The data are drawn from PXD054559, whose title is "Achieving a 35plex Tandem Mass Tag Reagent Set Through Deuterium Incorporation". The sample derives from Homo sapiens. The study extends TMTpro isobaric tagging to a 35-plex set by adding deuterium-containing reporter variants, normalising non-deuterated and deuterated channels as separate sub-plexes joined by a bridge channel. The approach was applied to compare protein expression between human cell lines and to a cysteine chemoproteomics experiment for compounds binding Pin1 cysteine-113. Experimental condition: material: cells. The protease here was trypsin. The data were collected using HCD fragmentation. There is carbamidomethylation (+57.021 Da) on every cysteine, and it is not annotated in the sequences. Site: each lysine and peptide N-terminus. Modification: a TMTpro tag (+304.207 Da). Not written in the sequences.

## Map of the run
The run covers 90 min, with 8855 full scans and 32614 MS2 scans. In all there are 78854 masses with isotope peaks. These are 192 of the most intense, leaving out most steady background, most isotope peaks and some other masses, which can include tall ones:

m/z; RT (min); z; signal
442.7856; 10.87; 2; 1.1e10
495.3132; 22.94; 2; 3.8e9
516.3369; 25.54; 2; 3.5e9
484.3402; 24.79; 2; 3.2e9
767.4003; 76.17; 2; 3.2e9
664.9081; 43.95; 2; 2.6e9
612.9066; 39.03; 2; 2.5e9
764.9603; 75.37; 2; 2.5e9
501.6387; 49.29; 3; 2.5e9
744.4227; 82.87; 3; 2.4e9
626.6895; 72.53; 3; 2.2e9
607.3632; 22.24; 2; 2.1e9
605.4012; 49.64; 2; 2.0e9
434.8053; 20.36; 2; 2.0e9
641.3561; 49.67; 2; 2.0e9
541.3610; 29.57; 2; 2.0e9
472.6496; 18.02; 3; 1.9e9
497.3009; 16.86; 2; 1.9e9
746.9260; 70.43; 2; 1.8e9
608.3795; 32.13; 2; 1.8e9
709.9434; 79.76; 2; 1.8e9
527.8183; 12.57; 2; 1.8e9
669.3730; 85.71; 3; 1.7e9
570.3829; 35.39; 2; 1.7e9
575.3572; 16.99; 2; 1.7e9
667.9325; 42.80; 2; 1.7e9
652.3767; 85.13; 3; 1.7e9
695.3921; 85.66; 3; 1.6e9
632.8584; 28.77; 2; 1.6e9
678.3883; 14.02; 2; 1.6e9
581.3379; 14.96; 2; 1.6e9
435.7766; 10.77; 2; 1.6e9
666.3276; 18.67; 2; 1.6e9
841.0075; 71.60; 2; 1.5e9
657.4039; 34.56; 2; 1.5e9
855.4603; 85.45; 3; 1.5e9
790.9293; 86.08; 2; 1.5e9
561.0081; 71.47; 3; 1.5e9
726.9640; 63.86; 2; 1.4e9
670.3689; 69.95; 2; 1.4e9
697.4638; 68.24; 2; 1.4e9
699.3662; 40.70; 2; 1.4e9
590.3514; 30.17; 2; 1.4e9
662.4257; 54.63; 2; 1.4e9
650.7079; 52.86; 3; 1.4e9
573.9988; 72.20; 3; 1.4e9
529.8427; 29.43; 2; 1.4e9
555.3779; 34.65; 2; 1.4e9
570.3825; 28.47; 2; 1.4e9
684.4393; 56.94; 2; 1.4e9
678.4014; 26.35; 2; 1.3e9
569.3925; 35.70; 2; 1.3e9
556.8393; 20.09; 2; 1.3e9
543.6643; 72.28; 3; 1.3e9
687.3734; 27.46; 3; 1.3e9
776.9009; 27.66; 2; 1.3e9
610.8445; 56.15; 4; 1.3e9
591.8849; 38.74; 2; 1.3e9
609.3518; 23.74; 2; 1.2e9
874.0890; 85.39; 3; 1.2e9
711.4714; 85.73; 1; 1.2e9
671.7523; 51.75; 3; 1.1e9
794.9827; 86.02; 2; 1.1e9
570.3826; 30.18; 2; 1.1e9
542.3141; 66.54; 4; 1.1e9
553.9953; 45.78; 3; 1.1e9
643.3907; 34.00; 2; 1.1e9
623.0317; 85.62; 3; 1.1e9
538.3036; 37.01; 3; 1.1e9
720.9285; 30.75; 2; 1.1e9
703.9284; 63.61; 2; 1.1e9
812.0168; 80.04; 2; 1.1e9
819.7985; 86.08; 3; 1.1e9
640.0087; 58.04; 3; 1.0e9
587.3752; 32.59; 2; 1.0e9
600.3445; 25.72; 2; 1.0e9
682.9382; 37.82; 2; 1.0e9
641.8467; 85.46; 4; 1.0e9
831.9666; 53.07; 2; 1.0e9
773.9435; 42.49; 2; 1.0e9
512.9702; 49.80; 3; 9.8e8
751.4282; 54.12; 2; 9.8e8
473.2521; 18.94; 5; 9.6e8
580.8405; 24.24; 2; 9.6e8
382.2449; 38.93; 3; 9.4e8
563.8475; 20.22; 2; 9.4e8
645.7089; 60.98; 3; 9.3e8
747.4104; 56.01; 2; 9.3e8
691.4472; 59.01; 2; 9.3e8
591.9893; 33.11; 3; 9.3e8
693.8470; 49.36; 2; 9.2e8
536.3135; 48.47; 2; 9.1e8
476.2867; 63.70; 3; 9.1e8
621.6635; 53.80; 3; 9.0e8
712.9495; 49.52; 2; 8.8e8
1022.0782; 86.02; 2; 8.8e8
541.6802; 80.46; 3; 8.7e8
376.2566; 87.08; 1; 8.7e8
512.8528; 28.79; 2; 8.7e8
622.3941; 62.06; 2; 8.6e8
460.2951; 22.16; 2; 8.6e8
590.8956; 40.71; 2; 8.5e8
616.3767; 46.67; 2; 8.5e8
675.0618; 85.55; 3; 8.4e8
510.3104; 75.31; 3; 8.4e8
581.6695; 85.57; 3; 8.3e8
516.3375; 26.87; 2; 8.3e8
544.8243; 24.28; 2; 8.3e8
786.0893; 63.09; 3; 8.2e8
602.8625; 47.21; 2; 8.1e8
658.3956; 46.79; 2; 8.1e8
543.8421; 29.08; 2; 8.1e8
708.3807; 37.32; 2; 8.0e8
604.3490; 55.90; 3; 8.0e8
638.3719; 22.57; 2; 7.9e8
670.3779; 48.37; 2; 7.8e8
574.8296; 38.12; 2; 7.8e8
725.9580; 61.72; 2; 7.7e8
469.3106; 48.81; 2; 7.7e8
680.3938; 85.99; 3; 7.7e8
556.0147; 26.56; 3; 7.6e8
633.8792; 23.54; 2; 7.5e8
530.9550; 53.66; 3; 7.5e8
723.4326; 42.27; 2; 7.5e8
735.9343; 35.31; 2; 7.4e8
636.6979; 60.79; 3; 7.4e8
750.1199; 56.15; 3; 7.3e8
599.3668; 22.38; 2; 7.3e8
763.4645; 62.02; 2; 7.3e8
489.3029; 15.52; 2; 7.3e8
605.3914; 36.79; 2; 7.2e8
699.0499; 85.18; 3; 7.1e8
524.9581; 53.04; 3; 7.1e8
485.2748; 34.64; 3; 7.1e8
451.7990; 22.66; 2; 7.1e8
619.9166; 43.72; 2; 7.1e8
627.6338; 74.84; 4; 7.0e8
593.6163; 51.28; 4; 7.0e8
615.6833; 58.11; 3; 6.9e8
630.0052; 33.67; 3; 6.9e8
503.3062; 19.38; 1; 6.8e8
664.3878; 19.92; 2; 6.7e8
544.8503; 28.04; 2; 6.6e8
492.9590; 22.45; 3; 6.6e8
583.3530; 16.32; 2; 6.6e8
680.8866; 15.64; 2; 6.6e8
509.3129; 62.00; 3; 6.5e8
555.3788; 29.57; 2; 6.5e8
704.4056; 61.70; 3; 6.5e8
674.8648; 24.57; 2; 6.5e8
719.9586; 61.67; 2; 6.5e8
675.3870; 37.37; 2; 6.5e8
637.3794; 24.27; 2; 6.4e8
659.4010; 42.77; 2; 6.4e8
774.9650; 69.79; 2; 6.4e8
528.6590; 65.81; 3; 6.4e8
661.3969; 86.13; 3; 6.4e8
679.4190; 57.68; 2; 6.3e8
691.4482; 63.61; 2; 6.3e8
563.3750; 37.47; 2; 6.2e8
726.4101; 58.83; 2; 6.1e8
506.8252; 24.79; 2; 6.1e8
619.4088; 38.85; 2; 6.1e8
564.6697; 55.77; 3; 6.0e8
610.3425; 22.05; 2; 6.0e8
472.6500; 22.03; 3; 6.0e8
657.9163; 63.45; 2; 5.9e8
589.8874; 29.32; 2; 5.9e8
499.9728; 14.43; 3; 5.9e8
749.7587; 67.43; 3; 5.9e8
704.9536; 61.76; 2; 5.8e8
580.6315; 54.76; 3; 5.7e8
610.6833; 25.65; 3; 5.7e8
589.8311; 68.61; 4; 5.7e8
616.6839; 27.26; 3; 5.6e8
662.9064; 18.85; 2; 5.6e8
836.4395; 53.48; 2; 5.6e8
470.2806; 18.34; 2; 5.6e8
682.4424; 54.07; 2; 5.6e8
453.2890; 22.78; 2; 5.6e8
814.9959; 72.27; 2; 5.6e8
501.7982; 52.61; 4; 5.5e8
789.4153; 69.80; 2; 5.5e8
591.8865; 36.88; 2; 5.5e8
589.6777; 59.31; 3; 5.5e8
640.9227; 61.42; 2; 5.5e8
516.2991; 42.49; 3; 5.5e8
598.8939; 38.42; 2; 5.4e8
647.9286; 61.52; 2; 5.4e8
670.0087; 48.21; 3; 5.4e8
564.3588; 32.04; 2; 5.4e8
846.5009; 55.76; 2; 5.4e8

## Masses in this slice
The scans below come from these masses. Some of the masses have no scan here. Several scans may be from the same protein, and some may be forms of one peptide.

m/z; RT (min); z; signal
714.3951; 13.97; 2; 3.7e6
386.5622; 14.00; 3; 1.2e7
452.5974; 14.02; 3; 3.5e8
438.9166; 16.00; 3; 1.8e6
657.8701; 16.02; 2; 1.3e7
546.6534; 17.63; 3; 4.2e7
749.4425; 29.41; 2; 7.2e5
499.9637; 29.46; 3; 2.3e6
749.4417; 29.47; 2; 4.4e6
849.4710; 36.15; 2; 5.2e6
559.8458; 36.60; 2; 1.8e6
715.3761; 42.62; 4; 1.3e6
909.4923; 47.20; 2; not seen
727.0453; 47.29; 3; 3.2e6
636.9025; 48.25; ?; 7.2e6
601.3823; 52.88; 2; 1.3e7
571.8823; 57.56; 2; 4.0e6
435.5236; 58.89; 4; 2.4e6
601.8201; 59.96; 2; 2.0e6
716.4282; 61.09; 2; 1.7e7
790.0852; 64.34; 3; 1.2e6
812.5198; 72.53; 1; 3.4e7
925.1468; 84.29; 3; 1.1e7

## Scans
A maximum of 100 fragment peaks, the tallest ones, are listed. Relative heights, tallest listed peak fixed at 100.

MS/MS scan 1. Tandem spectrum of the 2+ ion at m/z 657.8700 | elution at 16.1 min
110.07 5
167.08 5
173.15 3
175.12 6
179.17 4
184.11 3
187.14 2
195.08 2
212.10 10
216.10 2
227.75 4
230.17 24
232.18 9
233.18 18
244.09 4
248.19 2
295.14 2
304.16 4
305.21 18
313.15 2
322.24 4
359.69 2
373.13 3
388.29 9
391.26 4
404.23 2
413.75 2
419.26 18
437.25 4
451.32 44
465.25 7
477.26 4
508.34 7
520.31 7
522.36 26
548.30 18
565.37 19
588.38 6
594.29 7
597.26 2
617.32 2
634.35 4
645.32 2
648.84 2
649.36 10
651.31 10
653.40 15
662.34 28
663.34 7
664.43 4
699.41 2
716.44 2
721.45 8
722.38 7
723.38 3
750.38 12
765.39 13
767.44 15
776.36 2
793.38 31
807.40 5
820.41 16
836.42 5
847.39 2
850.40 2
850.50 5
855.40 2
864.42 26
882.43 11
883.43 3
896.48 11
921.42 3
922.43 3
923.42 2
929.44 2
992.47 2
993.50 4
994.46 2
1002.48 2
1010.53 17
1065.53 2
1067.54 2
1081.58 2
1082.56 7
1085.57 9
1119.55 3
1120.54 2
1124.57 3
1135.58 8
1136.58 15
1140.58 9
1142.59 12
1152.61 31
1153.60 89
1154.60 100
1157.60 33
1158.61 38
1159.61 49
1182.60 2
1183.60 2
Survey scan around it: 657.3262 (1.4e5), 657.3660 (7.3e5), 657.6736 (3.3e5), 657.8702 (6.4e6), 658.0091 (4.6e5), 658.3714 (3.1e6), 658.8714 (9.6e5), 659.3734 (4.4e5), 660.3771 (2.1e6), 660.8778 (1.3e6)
Peptide: CEGVGGK
ID confidence: high, 99%
Source protein: DnaJ homolog subfamily A member 4 (DNAJA4, Q8WW22)
Labelled peaks: y1 at 451.32, y2 at 508.34, y3 at 565.37, y4 at 664.43, y5 at 721.45, y6 at 850.50, b1 at 465.25, b2 at 594.29, b3 at 651.31, b4 at 750.38, b5 at 807.40, b6 at 864.42, a1 at 437.25, a4 at 722.38, a6 at 836.42, precursor-NH3^2 at 649.36, intact tag at 305.21

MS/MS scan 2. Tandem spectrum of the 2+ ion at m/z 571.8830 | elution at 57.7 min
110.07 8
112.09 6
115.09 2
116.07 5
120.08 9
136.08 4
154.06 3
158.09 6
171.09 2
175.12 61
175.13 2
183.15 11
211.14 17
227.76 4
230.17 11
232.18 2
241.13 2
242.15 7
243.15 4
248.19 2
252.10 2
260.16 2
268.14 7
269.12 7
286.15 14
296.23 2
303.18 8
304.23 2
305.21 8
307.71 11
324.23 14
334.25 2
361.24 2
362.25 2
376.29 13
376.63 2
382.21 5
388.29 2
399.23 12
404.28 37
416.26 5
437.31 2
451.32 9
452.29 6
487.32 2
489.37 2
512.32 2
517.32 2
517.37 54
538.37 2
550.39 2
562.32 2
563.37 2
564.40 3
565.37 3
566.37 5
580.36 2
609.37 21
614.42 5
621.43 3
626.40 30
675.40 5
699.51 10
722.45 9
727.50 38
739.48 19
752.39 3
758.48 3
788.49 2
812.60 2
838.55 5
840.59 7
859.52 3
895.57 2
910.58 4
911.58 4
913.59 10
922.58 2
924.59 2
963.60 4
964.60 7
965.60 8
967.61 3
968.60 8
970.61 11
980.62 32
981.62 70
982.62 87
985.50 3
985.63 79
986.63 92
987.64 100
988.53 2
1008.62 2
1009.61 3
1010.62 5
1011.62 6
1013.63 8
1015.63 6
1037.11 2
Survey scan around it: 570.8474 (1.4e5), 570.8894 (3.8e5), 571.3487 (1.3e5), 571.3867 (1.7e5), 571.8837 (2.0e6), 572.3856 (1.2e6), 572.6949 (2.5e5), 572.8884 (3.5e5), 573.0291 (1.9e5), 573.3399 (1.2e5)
Peptide: VLPIIQR
ID confidence: high, 99%
Source protein: Histone-lysine N-methyltransferase SETD2 (SETD2, Q9BYW2)
Labelled peaks: y1 at 175.12, y2 at 303.18, y3 at 416.26, y5 at 626.40, y6 at 739.48, b1 at 404.28, b2 at 517.37, b3 at 614.42, b4 at 727.50, b5 at 840.59, y1-NH3 at 158.09, y2-NH3 at 286.15, y3-NH3 at 399.23, y4-NH3 at 512.32, y5-NH3 at 609.37, y6-NH3 at 722.45, a1 at 376.29, a2 at 489.37, a4 at 699.51, precursor-NH3^2 at 563.37, int(LPI) at 324.23, int(LPII) at 437.31, int(PIIQ) at 452.29, imm R-NH3 at 112.09, intact tag at 305.21

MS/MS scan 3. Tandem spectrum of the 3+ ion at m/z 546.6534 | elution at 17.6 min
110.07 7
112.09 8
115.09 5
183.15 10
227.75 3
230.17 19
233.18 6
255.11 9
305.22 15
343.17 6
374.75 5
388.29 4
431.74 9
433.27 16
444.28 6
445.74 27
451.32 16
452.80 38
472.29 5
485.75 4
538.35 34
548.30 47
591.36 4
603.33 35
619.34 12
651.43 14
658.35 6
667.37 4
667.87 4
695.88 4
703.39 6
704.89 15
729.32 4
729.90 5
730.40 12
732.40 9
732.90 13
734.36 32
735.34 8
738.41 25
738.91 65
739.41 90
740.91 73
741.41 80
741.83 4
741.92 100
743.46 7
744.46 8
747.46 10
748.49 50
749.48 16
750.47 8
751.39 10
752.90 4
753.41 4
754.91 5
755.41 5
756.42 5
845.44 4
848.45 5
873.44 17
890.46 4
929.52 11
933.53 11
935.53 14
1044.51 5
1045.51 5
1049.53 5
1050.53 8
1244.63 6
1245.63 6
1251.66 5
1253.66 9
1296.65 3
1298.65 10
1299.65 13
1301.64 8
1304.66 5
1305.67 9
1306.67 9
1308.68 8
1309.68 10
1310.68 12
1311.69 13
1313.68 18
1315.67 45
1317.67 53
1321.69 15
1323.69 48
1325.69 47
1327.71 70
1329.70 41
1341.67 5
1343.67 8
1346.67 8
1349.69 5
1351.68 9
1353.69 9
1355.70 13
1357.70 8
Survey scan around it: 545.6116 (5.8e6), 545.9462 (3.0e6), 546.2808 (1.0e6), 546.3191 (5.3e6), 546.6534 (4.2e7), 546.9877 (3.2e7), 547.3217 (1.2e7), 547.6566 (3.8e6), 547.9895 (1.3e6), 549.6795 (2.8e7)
Peptide: QDADRPLSK
ID confidence: high, 99%
Source protein: Centrosomal protein of 170 kDa (CEP170, Q5SW79)
Labelled peaks: y1 at 451.32, y2 at 538.35, y3 at 651.43, y4 at 748.49, y4^2 at 374.75, y5^2 at 452.80, b1 at 433.27, b2 at 548.30, b3 at 619.34, b4 at 734.36, b5 at 890.46, b5^2 at 445.74, y5-NH3^2 at 444.28, b5-NH3 at 873.44, b6-NH3^2 at 485.75, imm R-NH3 at 112.09, intact tag at 305.22

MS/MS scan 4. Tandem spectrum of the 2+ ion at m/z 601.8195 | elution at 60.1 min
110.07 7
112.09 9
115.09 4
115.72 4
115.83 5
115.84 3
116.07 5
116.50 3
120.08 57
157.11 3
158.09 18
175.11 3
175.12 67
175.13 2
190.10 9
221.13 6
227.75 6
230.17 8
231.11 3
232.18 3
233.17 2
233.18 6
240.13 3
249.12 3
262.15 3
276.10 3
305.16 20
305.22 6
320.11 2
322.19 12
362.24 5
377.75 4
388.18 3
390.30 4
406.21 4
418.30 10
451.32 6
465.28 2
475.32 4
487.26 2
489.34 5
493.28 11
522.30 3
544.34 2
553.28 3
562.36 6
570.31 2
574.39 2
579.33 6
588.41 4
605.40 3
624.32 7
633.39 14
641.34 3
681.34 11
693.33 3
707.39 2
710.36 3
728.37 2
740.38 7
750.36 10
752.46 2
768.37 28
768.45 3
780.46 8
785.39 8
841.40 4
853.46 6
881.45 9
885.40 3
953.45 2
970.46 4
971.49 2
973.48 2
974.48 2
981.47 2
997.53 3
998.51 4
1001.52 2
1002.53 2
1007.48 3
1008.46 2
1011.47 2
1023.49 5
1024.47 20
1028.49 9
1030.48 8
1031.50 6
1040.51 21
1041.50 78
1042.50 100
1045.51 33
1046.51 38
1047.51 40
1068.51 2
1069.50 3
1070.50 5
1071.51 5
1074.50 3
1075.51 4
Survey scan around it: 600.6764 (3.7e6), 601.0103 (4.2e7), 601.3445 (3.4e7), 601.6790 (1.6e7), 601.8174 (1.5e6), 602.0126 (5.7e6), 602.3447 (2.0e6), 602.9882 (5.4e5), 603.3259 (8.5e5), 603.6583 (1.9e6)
Peptide: no confident match
Some peaks fit a peptide that may have been co-isolated: LGSAFTFR [z=2] - y1 at 175.12, y2 at 322.19, b2 at 475.32, b3 at 562.36, y4 at 570.31, b4 at 633.39, y5 at 641.34, y6 at 728.37, b5 at 780.46, y7 at 785.39

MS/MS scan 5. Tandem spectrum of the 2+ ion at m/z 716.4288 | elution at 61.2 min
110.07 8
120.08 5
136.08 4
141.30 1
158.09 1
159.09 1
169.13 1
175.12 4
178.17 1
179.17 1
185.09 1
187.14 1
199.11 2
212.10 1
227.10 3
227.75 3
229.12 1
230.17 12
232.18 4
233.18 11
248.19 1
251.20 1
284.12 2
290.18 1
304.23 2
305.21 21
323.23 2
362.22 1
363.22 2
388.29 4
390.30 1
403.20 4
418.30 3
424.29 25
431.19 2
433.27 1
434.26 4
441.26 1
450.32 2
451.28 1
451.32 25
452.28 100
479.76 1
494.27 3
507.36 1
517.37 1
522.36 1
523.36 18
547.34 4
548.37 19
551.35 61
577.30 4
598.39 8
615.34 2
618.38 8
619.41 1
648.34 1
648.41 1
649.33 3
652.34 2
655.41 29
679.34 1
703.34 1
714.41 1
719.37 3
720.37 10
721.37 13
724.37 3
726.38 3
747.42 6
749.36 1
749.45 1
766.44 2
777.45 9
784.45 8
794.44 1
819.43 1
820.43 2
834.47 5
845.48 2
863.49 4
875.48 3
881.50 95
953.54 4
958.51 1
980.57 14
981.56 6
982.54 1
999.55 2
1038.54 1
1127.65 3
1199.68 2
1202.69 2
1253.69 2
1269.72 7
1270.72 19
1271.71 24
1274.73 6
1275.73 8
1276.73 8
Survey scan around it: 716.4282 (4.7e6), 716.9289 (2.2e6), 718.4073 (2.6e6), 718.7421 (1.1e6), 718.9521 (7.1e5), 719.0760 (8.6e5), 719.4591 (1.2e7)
Peptide: FVPEGFK
ID confidence: high, 99%
Source protein: [F-actin]-monooxygenase MICAL1 (MICAL1, Q8TDZ2)
Labelled peaks: y1 at 451.32, y2 at 598.39, y3 at 655.41, y4 at 784.45, y5 at 881.50, y5^2 at 441.26, y6 at 980.57, b1 at 452.28, b2 at 551.35, b3 at 648.41, b4 at 777.45, b5 at 834.47, y4-H2O at 766.44, y5-H2O at 863.49, a1 at 424.29, a2 at 523.36, a4 at 749.45, int(PE-CO) at 199.11, int(PE) at 227.10, int(PEG) at 284.12, int(PEGF) at 431.19, imm F at 120.08, intact tag at 305.21

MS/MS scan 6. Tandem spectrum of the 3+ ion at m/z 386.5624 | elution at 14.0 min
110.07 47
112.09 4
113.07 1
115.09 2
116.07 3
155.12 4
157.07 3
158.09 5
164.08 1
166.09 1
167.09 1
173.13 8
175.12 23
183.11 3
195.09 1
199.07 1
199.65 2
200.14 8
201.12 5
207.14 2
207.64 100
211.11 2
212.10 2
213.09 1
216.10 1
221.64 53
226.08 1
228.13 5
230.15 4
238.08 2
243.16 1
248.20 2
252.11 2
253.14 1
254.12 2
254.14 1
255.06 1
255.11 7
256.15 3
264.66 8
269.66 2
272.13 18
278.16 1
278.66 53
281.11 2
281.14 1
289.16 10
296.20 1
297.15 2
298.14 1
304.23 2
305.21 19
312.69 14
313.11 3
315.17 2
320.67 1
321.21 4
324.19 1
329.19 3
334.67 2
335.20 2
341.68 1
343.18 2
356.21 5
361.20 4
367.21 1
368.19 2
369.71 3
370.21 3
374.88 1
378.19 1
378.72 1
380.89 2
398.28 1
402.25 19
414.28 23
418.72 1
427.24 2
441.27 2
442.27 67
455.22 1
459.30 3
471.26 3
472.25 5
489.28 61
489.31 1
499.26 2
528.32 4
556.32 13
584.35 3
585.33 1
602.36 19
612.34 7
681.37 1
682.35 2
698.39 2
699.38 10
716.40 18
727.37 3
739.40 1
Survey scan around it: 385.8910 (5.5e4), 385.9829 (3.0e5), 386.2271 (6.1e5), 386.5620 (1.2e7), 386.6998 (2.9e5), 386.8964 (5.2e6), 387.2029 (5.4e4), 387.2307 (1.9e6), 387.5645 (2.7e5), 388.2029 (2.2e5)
Peptide: HNLSLNR
ID confidence: high, 99%
Source protein: Forkhead box protein K1 (FOXK1, P85037) (or a close relative)
Labelled peaks: y1 at 175.12, y2 at 289.16, y3 at 402.25, y4 at 489.28, y5 at 602.36, y6 at 716.40, b1 at 442.27, b1^2 at 221.64, b2 at 556.32, b2^2 at 278.66, b3^2 at 335.20, b4^2 at 378.72, y1-NH3 at 158.09, y2-NH3 at 272.13, y4-H2O at 471.26, y4-NH3 at 472.25, y5-H2O at 584.35, y5-NH3 at 585.33, y6-H2O at 698.39, y6-NH3 at 699.38, b2-H2O^2 at 269.66, b4-NH3 at 739.40, b4-H2O^2 at 369.71, b4-NH3^2 at 370.21, a1 at 414.28, a2 at 528.32, precursor-NH3^3 at 380.89, int(LS-CO) at 173.13, int(LS-H2O) at 183.11, int(NL-CO) at 200.14, int(LS) at 201.12, int(NL) at 228.13, int(NLS-H2O) at 297.15, int(NLS) at 315.17, imm H at 110.07, imm R-NH3 at 112.09, intact tag at 305.21

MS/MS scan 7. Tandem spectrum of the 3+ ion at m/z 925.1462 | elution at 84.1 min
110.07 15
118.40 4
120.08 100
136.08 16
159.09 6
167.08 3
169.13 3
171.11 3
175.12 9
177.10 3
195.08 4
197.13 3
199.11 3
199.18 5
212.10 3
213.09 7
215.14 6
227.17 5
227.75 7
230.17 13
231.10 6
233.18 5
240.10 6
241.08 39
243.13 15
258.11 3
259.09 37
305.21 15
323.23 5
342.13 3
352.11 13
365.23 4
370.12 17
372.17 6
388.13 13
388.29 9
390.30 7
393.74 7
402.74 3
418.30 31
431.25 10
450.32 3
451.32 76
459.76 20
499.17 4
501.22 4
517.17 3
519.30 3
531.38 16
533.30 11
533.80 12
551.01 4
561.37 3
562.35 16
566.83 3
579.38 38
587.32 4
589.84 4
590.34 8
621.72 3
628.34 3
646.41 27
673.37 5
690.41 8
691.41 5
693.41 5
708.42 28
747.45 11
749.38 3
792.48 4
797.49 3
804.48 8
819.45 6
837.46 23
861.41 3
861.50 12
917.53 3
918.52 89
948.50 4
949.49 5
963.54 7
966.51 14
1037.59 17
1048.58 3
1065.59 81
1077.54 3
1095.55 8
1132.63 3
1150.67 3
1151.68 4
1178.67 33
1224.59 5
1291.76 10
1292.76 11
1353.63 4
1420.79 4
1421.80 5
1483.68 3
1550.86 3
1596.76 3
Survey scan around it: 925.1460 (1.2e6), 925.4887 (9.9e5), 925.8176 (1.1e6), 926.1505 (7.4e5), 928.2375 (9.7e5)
Peptide: IIDTGGGFILEEEEEEEQK
ID confidence: high, 99%
Source protein: DNA repair protein complementing XP-A cells (XPA, P23025)
Labelled peaks: y1 at 451.32, y2 at 579.38, y3 at 708.42, y4 at 837.46, y5 at 966.51, y6 at 1095.55, y7 at 1224.59, y8 at 1353.63, b1 at 418.30, b2 at 531.38, b3 at 646.41, b4 at 747.45, b5 at 804.48, b6 at 861.50, b7 at 918.52, b8 at 1065.59, b9 at 1178.67, b10 at 1291.76, b11 at 1420.79, y2-H2O at 561.37, y2-NH3 at 562.35, y3-H2O at 690.41, y4-H2O at 819.45, y5-H2O at 948.50, y6-H2O at 1077.54, a1 at 390.30, a8 at 1037.59, a9 at 1150.67, int(IL-CO) at 199.18, int(LE-CO) at 215.14, int(IL) at 227.17, int(EE-CO) at 231.10, int(EQ-H2O) at 240.10, int(EE-H2O) at 241.08, int(LE) at 243.13, int(EQ) at 258.11, int(EE) at 259.09, int(EEE-H2O) at 370.12, int(LEE) at 372.17, int(EEE) at 388.13, int(LEEE) at 501.22, int(EEEE) at 517.17, imm F at 120.08, intact tag at 305.21, b10 iso1 at 1292.76, b11 iso1 at 1421.80

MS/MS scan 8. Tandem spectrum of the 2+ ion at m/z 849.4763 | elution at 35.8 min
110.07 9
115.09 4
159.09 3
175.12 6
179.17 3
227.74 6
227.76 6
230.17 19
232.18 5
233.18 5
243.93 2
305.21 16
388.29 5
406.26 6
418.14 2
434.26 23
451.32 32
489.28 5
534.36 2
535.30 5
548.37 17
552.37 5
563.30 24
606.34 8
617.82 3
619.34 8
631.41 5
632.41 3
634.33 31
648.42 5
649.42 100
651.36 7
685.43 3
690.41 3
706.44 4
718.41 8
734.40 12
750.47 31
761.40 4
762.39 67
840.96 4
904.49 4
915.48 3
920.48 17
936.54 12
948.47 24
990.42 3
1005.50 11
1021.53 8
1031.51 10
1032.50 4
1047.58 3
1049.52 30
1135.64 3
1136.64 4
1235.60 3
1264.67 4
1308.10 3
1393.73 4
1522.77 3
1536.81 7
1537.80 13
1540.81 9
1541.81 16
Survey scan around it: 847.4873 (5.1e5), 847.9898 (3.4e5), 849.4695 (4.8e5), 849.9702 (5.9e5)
Peptide: EEAQWTPTK
ID confidence: fairly high, 90%
Source protein: Centrosomal protein of 170 kDa (CEP170, Q5SW79)
Labelled peaks: y1 at 451.32, y2 at 552.37, y3 at 649.42, y4 at 750.47, y5 at 936.54, y7 at 1135.64, y8 at 1264.67, b1 at 434.26, b2 at 563.30, b3 at 634.33, b4 at 762.39, b5 at 948.47, b6 at 1049.52, y2-H2O at 534.36, y3-H2O at 631.41, y6-NH3 at 1047.58, b6-H2O at 1031.51, b6-NH3 at 1032.50, a1 at 406.26, a2 at 535.30, a3 at 606.34, a4 at 734.40, a5 at 920.48, a6 at 1021.53, precursor-NH3^2 at 840.96, imm W at 159.09, intact tag at 305.21, y7 iso1 at 1136.64

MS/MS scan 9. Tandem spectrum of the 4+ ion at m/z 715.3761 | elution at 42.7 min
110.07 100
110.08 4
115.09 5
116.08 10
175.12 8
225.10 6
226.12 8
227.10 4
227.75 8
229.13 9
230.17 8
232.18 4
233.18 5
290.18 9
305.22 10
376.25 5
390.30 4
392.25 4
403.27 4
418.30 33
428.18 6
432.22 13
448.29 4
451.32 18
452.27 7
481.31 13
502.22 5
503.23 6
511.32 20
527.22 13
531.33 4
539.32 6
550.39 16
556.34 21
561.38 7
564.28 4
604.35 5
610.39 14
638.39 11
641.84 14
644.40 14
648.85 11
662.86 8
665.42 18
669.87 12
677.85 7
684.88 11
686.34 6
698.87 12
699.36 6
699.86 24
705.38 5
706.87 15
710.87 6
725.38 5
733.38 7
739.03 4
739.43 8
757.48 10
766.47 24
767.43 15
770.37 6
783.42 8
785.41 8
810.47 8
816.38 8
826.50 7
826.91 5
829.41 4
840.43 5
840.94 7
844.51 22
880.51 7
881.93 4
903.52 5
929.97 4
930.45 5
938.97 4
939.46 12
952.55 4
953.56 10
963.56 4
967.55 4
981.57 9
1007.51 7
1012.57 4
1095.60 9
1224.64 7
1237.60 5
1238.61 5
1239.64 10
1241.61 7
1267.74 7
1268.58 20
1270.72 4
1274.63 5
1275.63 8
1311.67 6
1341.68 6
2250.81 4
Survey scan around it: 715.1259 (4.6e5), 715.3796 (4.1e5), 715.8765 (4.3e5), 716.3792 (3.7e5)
Peptide: LPELSHPQSDGVDSTSHTDVK picked at isotope +1
ID confidence: high, 99%
Source protein: Histone-lysine N-methyltransferase SETD2 (SETD2, Q9BYW2)
Labelled peaks: y1 at 451.32, y2 at 550.39, y3 at 665.42, y4 at 766.47, y5 at 903.52, y5^2 at 452.27, y11^2 at 725.38, y15^2 at 938.97, b1 at 418.30, b3 at 644.40, b4 at 757.48, b5 at 844.51, b6 at 981.57, b11^2 at 733.38, b13^2 at 840.43, y14-NH3^2 at 881.93, y15-H2O^2 at 929.97, y15-NH3^2 at 930.45, b5-H2O at 826.50, b6-H2O at 963.56, a1 at 390.30, precursor-NH3^4 at 710.87, int(PQSD) at 428.18, int(PELSH) at 564.28, imm H at 110.07, intact tag at 305.22, b13^2 iso1 at 840.94, y15^2 iso1 at 939.46

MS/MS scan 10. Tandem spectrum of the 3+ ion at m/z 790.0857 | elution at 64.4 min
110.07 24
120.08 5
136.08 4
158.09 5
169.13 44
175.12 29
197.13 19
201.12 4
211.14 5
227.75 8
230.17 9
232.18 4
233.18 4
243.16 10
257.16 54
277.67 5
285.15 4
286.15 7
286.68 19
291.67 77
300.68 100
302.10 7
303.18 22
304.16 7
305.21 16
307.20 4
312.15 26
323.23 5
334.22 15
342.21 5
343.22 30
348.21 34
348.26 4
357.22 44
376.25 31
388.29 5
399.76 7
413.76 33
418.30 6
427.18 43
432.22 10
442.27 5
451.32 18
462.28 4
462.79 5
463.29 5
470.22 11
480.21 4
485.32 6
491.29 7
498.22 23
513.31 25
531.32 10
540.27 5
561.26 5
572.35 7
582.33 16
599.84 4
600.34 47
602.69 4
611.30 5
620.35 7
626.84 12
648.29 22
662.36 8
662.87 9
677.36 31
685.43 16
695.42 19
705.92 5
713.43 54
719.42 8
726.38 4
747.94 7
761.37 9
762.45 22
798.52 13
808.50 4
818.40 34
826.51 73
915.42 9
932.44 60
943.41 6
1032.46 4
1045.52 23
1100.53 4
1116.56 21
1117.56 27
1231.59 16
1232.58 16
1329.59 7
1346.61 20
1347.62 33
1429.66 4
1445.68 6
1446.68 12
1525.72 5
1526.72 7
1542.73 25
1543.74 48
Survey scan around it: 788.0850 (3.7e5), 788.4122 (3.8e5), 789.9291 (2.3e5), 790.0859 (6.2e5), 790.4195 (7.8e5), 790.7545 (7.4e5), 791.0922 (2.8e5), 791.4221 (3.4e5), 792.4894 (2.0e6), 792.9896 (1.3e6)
Peptide: AHSLLPVDDAINGLSEEQR
ID confidence: high, 99%
Source protein: Isovaleryl-CoA dehydrogenase, mitochondrial (IVD, P26440)
Labelled peaks: y1 at 175.12, y2 at 303.18, y3 at 432.22, y4 at 561.26, y5 at 648.29, y6 at 761.37, y7 at 818.40, y8 at 932.44, y9 at 1045.52, y10 at 1116.56, y11 at 1231.59, y12 at 1346.61, y13 at 1445.68, y14 at 1542.73, b1 at 376.25, b2 at 513.31, b2^2 at 257.16, b3 at 600.34, b3^2 at 300.68, b4 at 713.43, b4^2 at 357.22, b5 at 826.51, b5^2 at 413.76, b6^2 at 462.28, b9^2 at 626.84, b10^2 at 662.36, y1-NH3 at 158.09, y2-NH3 at 286.15, y8-NH3 at 915.42, y12-NH3 at 1329.59, y14-NH3 at 1525.72, b3-H2O at 582.33, b3-H2O^2 at 291.67, b4-H2O at 695.42, b4-H2O^2 at 348.21, b5-H2O at 808.50, a1 at 348.26, a2 at 485.32, a3 at 572.35, a4 at 685.43, a5 at 798.52, int(PV-CO) at 169.13, int(PV) at 197.13, int(SL) at 201.12, int(LP) at 211.14, int(ING) at 285.15, int(DDA) at 302.10, int(PVD) at 312.15, int(PVDD) at 427.18, int(PVDDA) at 498.22, int(PVDDAI) at 611.30, imm H at 110.07, intact tag at 305.21, b10^2 iso1 at 662.87, y10 iso1 at 1117.56, y11 iso1 at 1232.58, y14-NH3 iso1 at 1526.72

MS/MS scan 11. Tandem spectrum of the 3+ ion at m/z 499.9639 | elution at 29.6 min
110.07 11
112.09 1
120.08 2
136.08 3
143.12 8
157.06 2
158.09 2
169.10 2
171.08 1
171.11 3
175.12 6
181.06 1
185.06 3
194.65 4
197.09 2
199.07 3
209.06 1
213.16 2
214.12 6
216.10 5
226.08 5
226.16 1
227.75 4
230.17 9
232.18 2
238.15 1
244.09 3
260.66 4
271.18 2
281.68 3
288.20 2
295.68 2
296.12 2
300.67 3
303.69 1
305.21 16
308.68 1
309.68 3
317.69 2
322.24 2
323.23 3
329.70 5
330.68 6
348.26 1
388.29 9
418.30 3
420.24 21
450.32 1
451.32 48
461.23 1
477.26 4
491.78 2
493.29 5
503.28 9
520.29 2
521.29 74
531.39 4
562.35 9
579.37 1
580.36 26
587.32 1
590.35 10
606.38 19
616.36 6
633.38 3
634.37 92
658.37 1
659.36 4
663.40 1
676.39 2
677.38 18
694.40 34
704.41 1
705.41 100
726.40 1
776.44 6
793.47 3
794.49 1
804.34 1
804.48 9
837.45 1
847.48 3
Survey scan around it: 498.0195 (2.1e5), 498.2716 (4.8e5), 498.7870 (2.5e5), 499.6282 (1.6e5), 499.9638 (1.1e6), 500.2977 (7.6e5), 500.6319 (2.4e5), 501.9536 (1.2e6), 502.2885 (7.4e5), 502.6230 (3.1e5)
Peptide: DTLAVNEK
ID confidence: high, 99%
Source protein: Histone-lysine N-methyltransferase SETD2 (SETD2, Q9BYW2)
Labelled peaks: y1 at 451.32, y1^2 at 226.16, y2 at 580.36, y3 at 694.40, y4 at 793.47, b1 at 420.24, b2 at 521.29, b3 at 634.37, b4 at 705.41, b5 at 804.48, y2-H2O at 562.35, y2-H2O^2 at 281.68, y3-H2O at 676.39, y3-NH3 at 677.38, y4-NH3 at 776.44, y5-NH3 at 847.48, b2-H2O at 503.28, b3-H2O at 616.36, a2 at 493.29, a3 at 606.38, int(AV-CO) at 143.12, int(AV) at 171.11, int(VN) at 214.12, int(NE-CO) at 216.10, int(NE-H2O) at 226.08, int(NE) at 244.09, intact tag at 305.21

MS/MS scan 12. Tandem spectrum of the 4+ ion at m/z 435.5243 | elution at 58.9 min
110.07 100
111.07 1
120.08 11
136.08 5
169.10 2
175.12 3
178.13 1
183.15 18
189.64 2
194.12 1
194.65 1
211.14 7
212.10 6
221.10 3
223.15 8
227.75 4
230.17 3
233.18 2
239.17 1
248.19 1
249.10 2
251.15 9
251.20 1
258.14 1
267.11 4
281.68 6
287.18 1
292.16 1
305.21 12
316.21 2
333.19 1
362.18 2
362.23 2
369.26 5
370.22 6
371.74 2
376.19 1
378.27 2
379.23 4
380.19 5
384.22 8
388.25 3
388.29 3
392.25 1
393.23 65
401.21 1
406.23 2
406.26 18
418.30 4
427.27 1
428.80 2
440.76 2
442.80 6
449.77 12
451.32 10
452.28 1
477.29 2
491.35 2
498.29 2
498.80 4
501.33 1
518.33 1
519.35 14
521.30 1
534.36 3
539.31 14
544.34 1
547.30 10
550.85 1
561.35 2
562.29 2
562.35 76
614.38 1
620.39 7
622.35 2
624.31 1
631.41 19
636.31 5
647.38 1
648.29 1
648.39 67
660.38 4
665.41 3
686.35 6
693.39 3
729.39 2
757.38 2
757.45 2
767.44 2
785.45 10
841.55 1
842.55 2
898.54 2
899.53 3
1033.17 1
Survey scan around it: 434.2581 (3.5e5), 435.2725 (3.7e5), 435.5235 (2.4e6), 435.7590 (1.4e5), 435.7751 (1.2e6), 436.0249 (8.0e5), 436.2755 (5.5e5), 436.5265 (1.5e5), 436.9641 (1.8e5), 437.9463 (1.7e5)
Peptide: TLEHLPIPT(-h2o)K
ID confidence: fairly high, 90%
Source protein: Histone-lysine N-methyltransferase SETD2 (SETD2, Q9BYW2)
Labelled peaks: y1 at 451.32, y2 at 534.36, y3 at 631.41, y3^2 at 316.21, y5 at 841.55, b1 at 406.26, b2 at 519.35, b3 at 648.39, b4 at 785.45, b4^2 at 393.23, b5 at 898.54, b5^2 at 449.77, b6^2 at 498.29, y3-NH3 at 614.38, b2-H2O at 501.33, b4-H2O at 767.44, b4-H2O^2 at 384.22, b5-H2O^2 at 440.76, a1 at 378.27, a2 at 491.35, a3 at 620.39, a4 at 757.45, int(LP-CO) at 183.15, int(LP) at 211.14, int(HL-CO) at 223.15, int(EH-H2O) at 249.10, int(HL) at 251.15, int(EH) at 267.11, int(LEH-H2O) at 362.18, int(LEH) at 380.19, imm H at 110.07, intact tag at 305.21

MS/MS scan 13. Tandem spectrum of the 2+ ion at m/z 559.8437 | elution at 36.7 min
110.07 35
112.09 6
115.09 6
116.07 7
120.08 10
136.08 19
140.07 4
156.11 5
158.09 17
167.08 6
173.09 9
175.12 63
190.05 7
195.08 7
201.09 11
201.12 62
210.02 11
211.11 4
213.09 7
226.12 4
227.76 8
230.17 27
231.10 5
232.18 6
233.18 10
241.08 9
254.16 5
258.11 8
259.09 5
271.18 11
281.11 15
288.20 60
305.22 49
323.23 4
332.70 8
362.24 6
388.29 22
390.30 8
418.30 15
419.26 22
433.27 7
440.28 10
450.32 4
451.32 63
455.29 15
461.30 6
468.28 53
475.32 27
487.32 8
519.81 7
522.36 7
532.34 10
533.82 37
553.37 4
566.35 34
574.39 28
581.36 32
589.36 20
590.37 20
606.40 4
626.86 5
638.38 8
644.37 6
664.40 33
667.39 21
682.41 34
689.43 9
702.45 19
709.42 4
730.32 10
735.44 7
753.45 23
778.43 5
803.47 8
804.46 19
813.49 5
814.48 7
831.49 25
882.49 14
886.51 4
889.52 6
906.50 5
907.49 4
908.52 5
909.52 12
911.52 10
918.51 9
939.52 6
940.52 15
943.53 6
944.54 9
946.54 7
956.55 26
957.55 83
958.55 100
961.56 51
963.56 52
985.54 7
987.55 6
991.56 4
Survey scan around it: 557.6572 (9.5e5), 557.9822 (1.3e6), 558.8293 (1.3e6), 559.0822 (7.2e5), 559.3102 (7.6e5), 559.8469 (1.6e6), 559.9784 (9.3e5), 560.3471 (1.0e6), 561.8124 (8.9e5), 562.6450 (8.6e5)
Peptide: GLVQELR
ID confidence: fairly high, 90%
Other contenders: NLVAELR, very low, 5%
The evidence is split between these peptides.
Source protein: Sorting nexin-19 (SNX19, Q92543)
Labelled peaks for the first candidate: y1 at 175.12, y2 at 288.20, y5 at 644.37, b1 at 362.24, b2 at 475.32, b3 at 574.39, b4 at 702.45, b5 at 831.49, y1-NH3 at 158.09, y2-NH3 at 271.18, imm R-NH3 at 112.09, intact tag at 305.22

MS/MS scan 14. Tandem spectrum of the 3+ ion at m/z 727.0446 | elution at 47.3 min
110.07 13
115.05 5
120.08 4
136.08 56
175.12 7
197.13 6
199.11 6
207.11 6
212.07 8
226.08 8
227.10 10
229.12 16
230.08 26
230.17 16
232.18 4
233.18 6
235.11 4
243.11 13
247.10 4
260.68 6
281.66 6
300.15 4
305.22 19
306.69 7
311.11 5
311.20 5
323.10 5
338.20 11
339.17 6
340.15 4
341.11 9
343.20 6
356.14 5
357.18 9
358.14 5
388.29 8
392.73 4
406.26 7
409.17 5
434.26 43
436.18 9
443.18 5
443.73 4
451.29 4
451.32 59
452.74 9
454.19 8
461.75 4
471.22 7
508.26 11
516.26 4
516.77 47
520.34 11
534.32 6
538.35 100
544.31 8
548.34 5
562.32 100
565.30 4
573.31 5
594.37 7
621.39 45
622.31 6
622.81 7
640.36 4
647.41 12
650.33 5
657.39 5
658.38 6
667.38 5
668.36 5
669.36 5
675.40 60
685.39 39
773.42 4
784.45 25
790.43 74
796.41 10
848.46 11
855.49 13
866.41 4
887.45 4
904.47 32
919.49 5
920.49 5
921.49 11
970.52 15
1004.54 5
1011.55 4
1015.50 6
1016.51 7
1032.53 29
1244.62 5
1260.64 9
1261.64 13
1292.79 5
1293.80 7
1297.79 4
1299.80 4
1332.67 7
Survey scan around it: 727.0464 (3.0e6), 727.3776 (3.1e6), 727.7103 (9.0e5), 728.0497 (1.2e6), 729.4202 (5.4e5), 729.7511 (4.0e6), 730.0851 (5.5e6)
Peptide: EQLDNQLDAYM(ox)SK
ID confidence: high, 99%
Source protein: Chromatin target of PRMT1 protein (CHTOP, Q9Y3Y2)
Labelled peaks: y1 at 451.32, y2 at 538.35, y3 at 685.39, y3^2 at 343.20, y5 at 919.49, b1 at 434.26, b2 at 562.32, b3 at 675.40, b4 at 790.43, b5 at 904.47, b6 at 1032.53, b8 at 1260.64, y2-H2O at 520.34, y2-H2O^2 at 260.68, y3-CH4SO at 621.39, y3-H2O at 667.38, y3-NH3 at 668.36, y3-CH4SO^2 at 311.20, y4-CH4SO at 784.45, y5-CH4SO at 855.49, y6-CH4SO at 970.52, y6-H2O at 1016.51, y7-H2O^2 at 565.30, b2-H2O at 544.31, b3-H2O at 657.39, b3-NH3 at 658.38, b5-NH3 at 887.45, b6-NH3 at 1015.50, a1 at 406.26, a2 at 534.32, a3 at 647.41, a6 at 1004.54, int(AY-CO) at 207.11, int(LD) at 229.12, int(DN) at 230.08, int(AY) at 235.11, int(NQ) at 243.11, int(LDA) at 300.15, int(YM(ox)) at 311.11, int(QLD) at 357.18, int(DNQ) at 358.14, int(QLDN) at 471.22, imm Y at 136.08, intact tag at 305.22, y5 iso1 at 920.49, b8 iso1 at 1261.64

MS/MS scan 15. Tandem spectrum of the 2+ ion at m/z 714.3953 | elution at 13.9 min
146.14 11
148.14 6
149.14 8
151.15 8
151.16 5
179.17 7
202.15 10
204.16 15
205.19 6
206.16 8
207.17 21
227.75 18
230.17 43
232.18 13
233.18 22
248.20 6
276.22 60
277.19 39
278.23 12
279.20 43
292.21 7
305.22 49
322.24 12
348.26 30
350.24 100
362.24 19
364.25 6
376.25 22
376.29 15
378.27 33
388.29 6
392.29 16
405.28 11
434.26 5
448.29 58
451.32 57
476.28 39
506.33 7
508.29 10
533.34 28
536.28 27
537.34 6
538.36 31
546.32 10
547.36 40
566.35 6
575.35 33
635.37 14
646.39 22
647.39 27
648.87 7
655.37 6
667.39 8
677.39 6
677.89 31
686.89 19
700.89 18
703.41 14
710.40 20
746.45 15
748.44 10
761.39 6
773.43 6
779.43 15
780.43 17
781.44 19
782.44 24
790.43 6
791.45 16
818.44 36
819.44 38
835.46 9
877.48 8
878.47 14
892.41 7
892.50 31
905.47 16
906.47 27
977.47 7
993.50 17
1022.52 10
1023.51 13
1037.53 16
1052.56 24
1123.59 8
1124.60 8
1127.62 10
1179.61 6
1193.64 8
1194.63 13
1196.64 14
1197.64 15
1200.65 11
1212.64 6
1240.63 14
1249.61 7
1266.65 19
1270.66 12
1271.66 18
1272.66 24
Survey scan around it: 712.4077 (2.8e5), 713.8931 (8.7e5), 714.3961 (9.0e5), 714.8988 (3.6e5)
Peptide: ACPQTDK
ID confidence: fairly high, 90%
Source protein: Histone-lysine N-methyltransferase SETD2 (SETD2, Q9BYW2)
Labelled peaks: y1 at 451.32, y2 at 566.35, y3 at 667.39, y5 at 892.50, b1 at 376.25, b2 at 536.28, b4 at 761.39, b6 at 977.47, a1 at 348.26, a2 at 508.29, intact tag at 305.22

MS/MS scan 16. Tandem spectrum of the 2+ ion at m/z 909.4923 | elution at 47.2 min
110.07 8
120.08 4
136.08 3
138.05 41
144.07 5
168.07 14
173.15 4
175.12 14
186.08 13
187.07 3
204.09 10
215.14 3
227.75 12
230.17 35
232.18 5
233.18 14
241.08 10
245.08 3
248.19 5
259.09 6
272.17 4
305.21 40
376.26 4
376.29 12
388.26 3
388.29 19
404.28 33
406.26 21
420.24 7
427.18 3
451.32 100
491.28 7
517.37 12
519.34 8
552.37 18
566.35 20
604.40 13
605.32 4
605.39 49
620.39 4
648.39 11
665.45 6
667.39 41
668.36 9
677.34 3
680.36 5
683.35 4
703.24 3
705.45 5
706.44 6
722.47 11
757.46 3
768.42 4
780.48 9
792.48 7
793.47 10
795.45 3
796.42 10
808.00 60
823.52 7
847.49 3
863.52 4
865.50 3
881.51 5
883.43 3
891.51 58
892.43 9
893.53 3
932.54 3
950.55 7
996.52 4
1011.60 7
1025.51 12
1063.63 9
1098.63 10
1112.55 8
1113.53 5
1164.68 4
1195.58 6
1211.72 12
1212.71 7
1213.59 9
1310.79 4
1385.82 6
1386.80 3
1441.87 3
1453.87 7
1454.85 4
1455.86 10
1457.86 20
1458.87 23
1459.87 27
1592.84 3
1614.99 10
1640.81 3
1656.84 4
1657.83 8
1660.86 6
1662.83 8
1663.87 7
Peptide: TIEFDDSTPGK
ID confidence: high, 99%
Source protein: Centrosomal protein of 170 kDa (CEP170, Q5SW79)
Labelled peaks: y1 at 451.32, y3 at 605.39, y4 at 706.44, y5 at 793.47, b1 at 406.26, b2 at 519.34, b3 at 648.39, b4 at 795.45, b6 at 1025.51, b7 at 1112.55, b8 at 1213.59, b8-H2O at 1195.58, a3 at 620.39, imm F at 120.08, intact tag at 305.21

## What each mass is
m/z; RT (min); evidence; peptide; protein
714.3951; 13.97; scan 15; ACPQTDK; SETD2
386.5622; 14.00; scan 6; HNLSLNR; FOXK1 (or a close relative)
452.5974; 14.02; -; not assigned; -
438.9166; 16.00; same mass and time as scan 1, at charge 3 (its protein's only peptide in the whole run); CEGVGGK; DNAJA4 (rests on one peptide)
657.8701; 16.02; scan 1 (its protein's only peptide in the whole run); CEGVGGK; DNAJA4 (rests on one peptide)
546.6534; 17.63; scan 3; QDADRPLSK; CEP170
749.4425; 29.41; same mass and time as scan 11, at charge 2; DTLAVNEK; SETD2
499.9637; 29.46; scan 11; DTLAVNEK; SETD2
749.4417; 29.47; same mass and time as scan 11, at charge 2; DTLAVNEK; SETD2
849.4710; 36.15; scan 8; EEAQWTPTK; CEP170
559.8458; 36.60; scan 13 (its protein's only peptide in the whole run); GLVQELR; SNX19 (rests on one peptide)
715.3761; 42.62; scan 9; LPELSHPQSDGVDSTSHTDVK picked at isotope +1; SETD2
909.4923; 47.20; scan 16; TIEFDDSTPGK; CEP170
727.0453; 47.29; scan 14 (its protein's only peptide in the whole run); EQLDNQLDAYM(ox)SK; CHTOP (rests on one peptide)
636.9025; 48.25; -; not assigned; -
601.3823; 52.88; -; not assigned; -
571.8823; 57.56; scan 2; VLPIIQR; SETD2
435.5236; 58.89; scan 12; TLEHLPIPT(-h2o)K; SETD2
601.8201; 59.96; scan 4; not assigned; -
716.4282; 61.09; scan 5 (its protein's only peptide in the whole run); FVPEGFK; MICAL1 (rests on one peptide)
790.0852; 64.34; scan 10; AHSLLPVDDAINGLSEEQR; IVD
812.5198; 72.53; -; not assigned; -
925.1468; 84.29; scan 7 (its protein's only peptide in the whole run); IIDTGGGFILEEEEEEEQK; XPA (rests on one peptide)

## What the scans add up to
- Scans 2, 9, 11, 12 and 15: 5 peptides of Histone-lysine N-methyltransferase SETD2 (SETD2, Q9BYW2). These scans cover residues 1124-1130, 1157-1177, 1379-1386, 1803-1812 and 1820-1826 of its 2564 residues.
- Scans 3, 8 and 16: 3 peptides of Centrosomal protein of 170 kDa (CEP170, Q5SW79). These scans cover residues 281-291, 692-700 and 755-763 of its 1584 residues.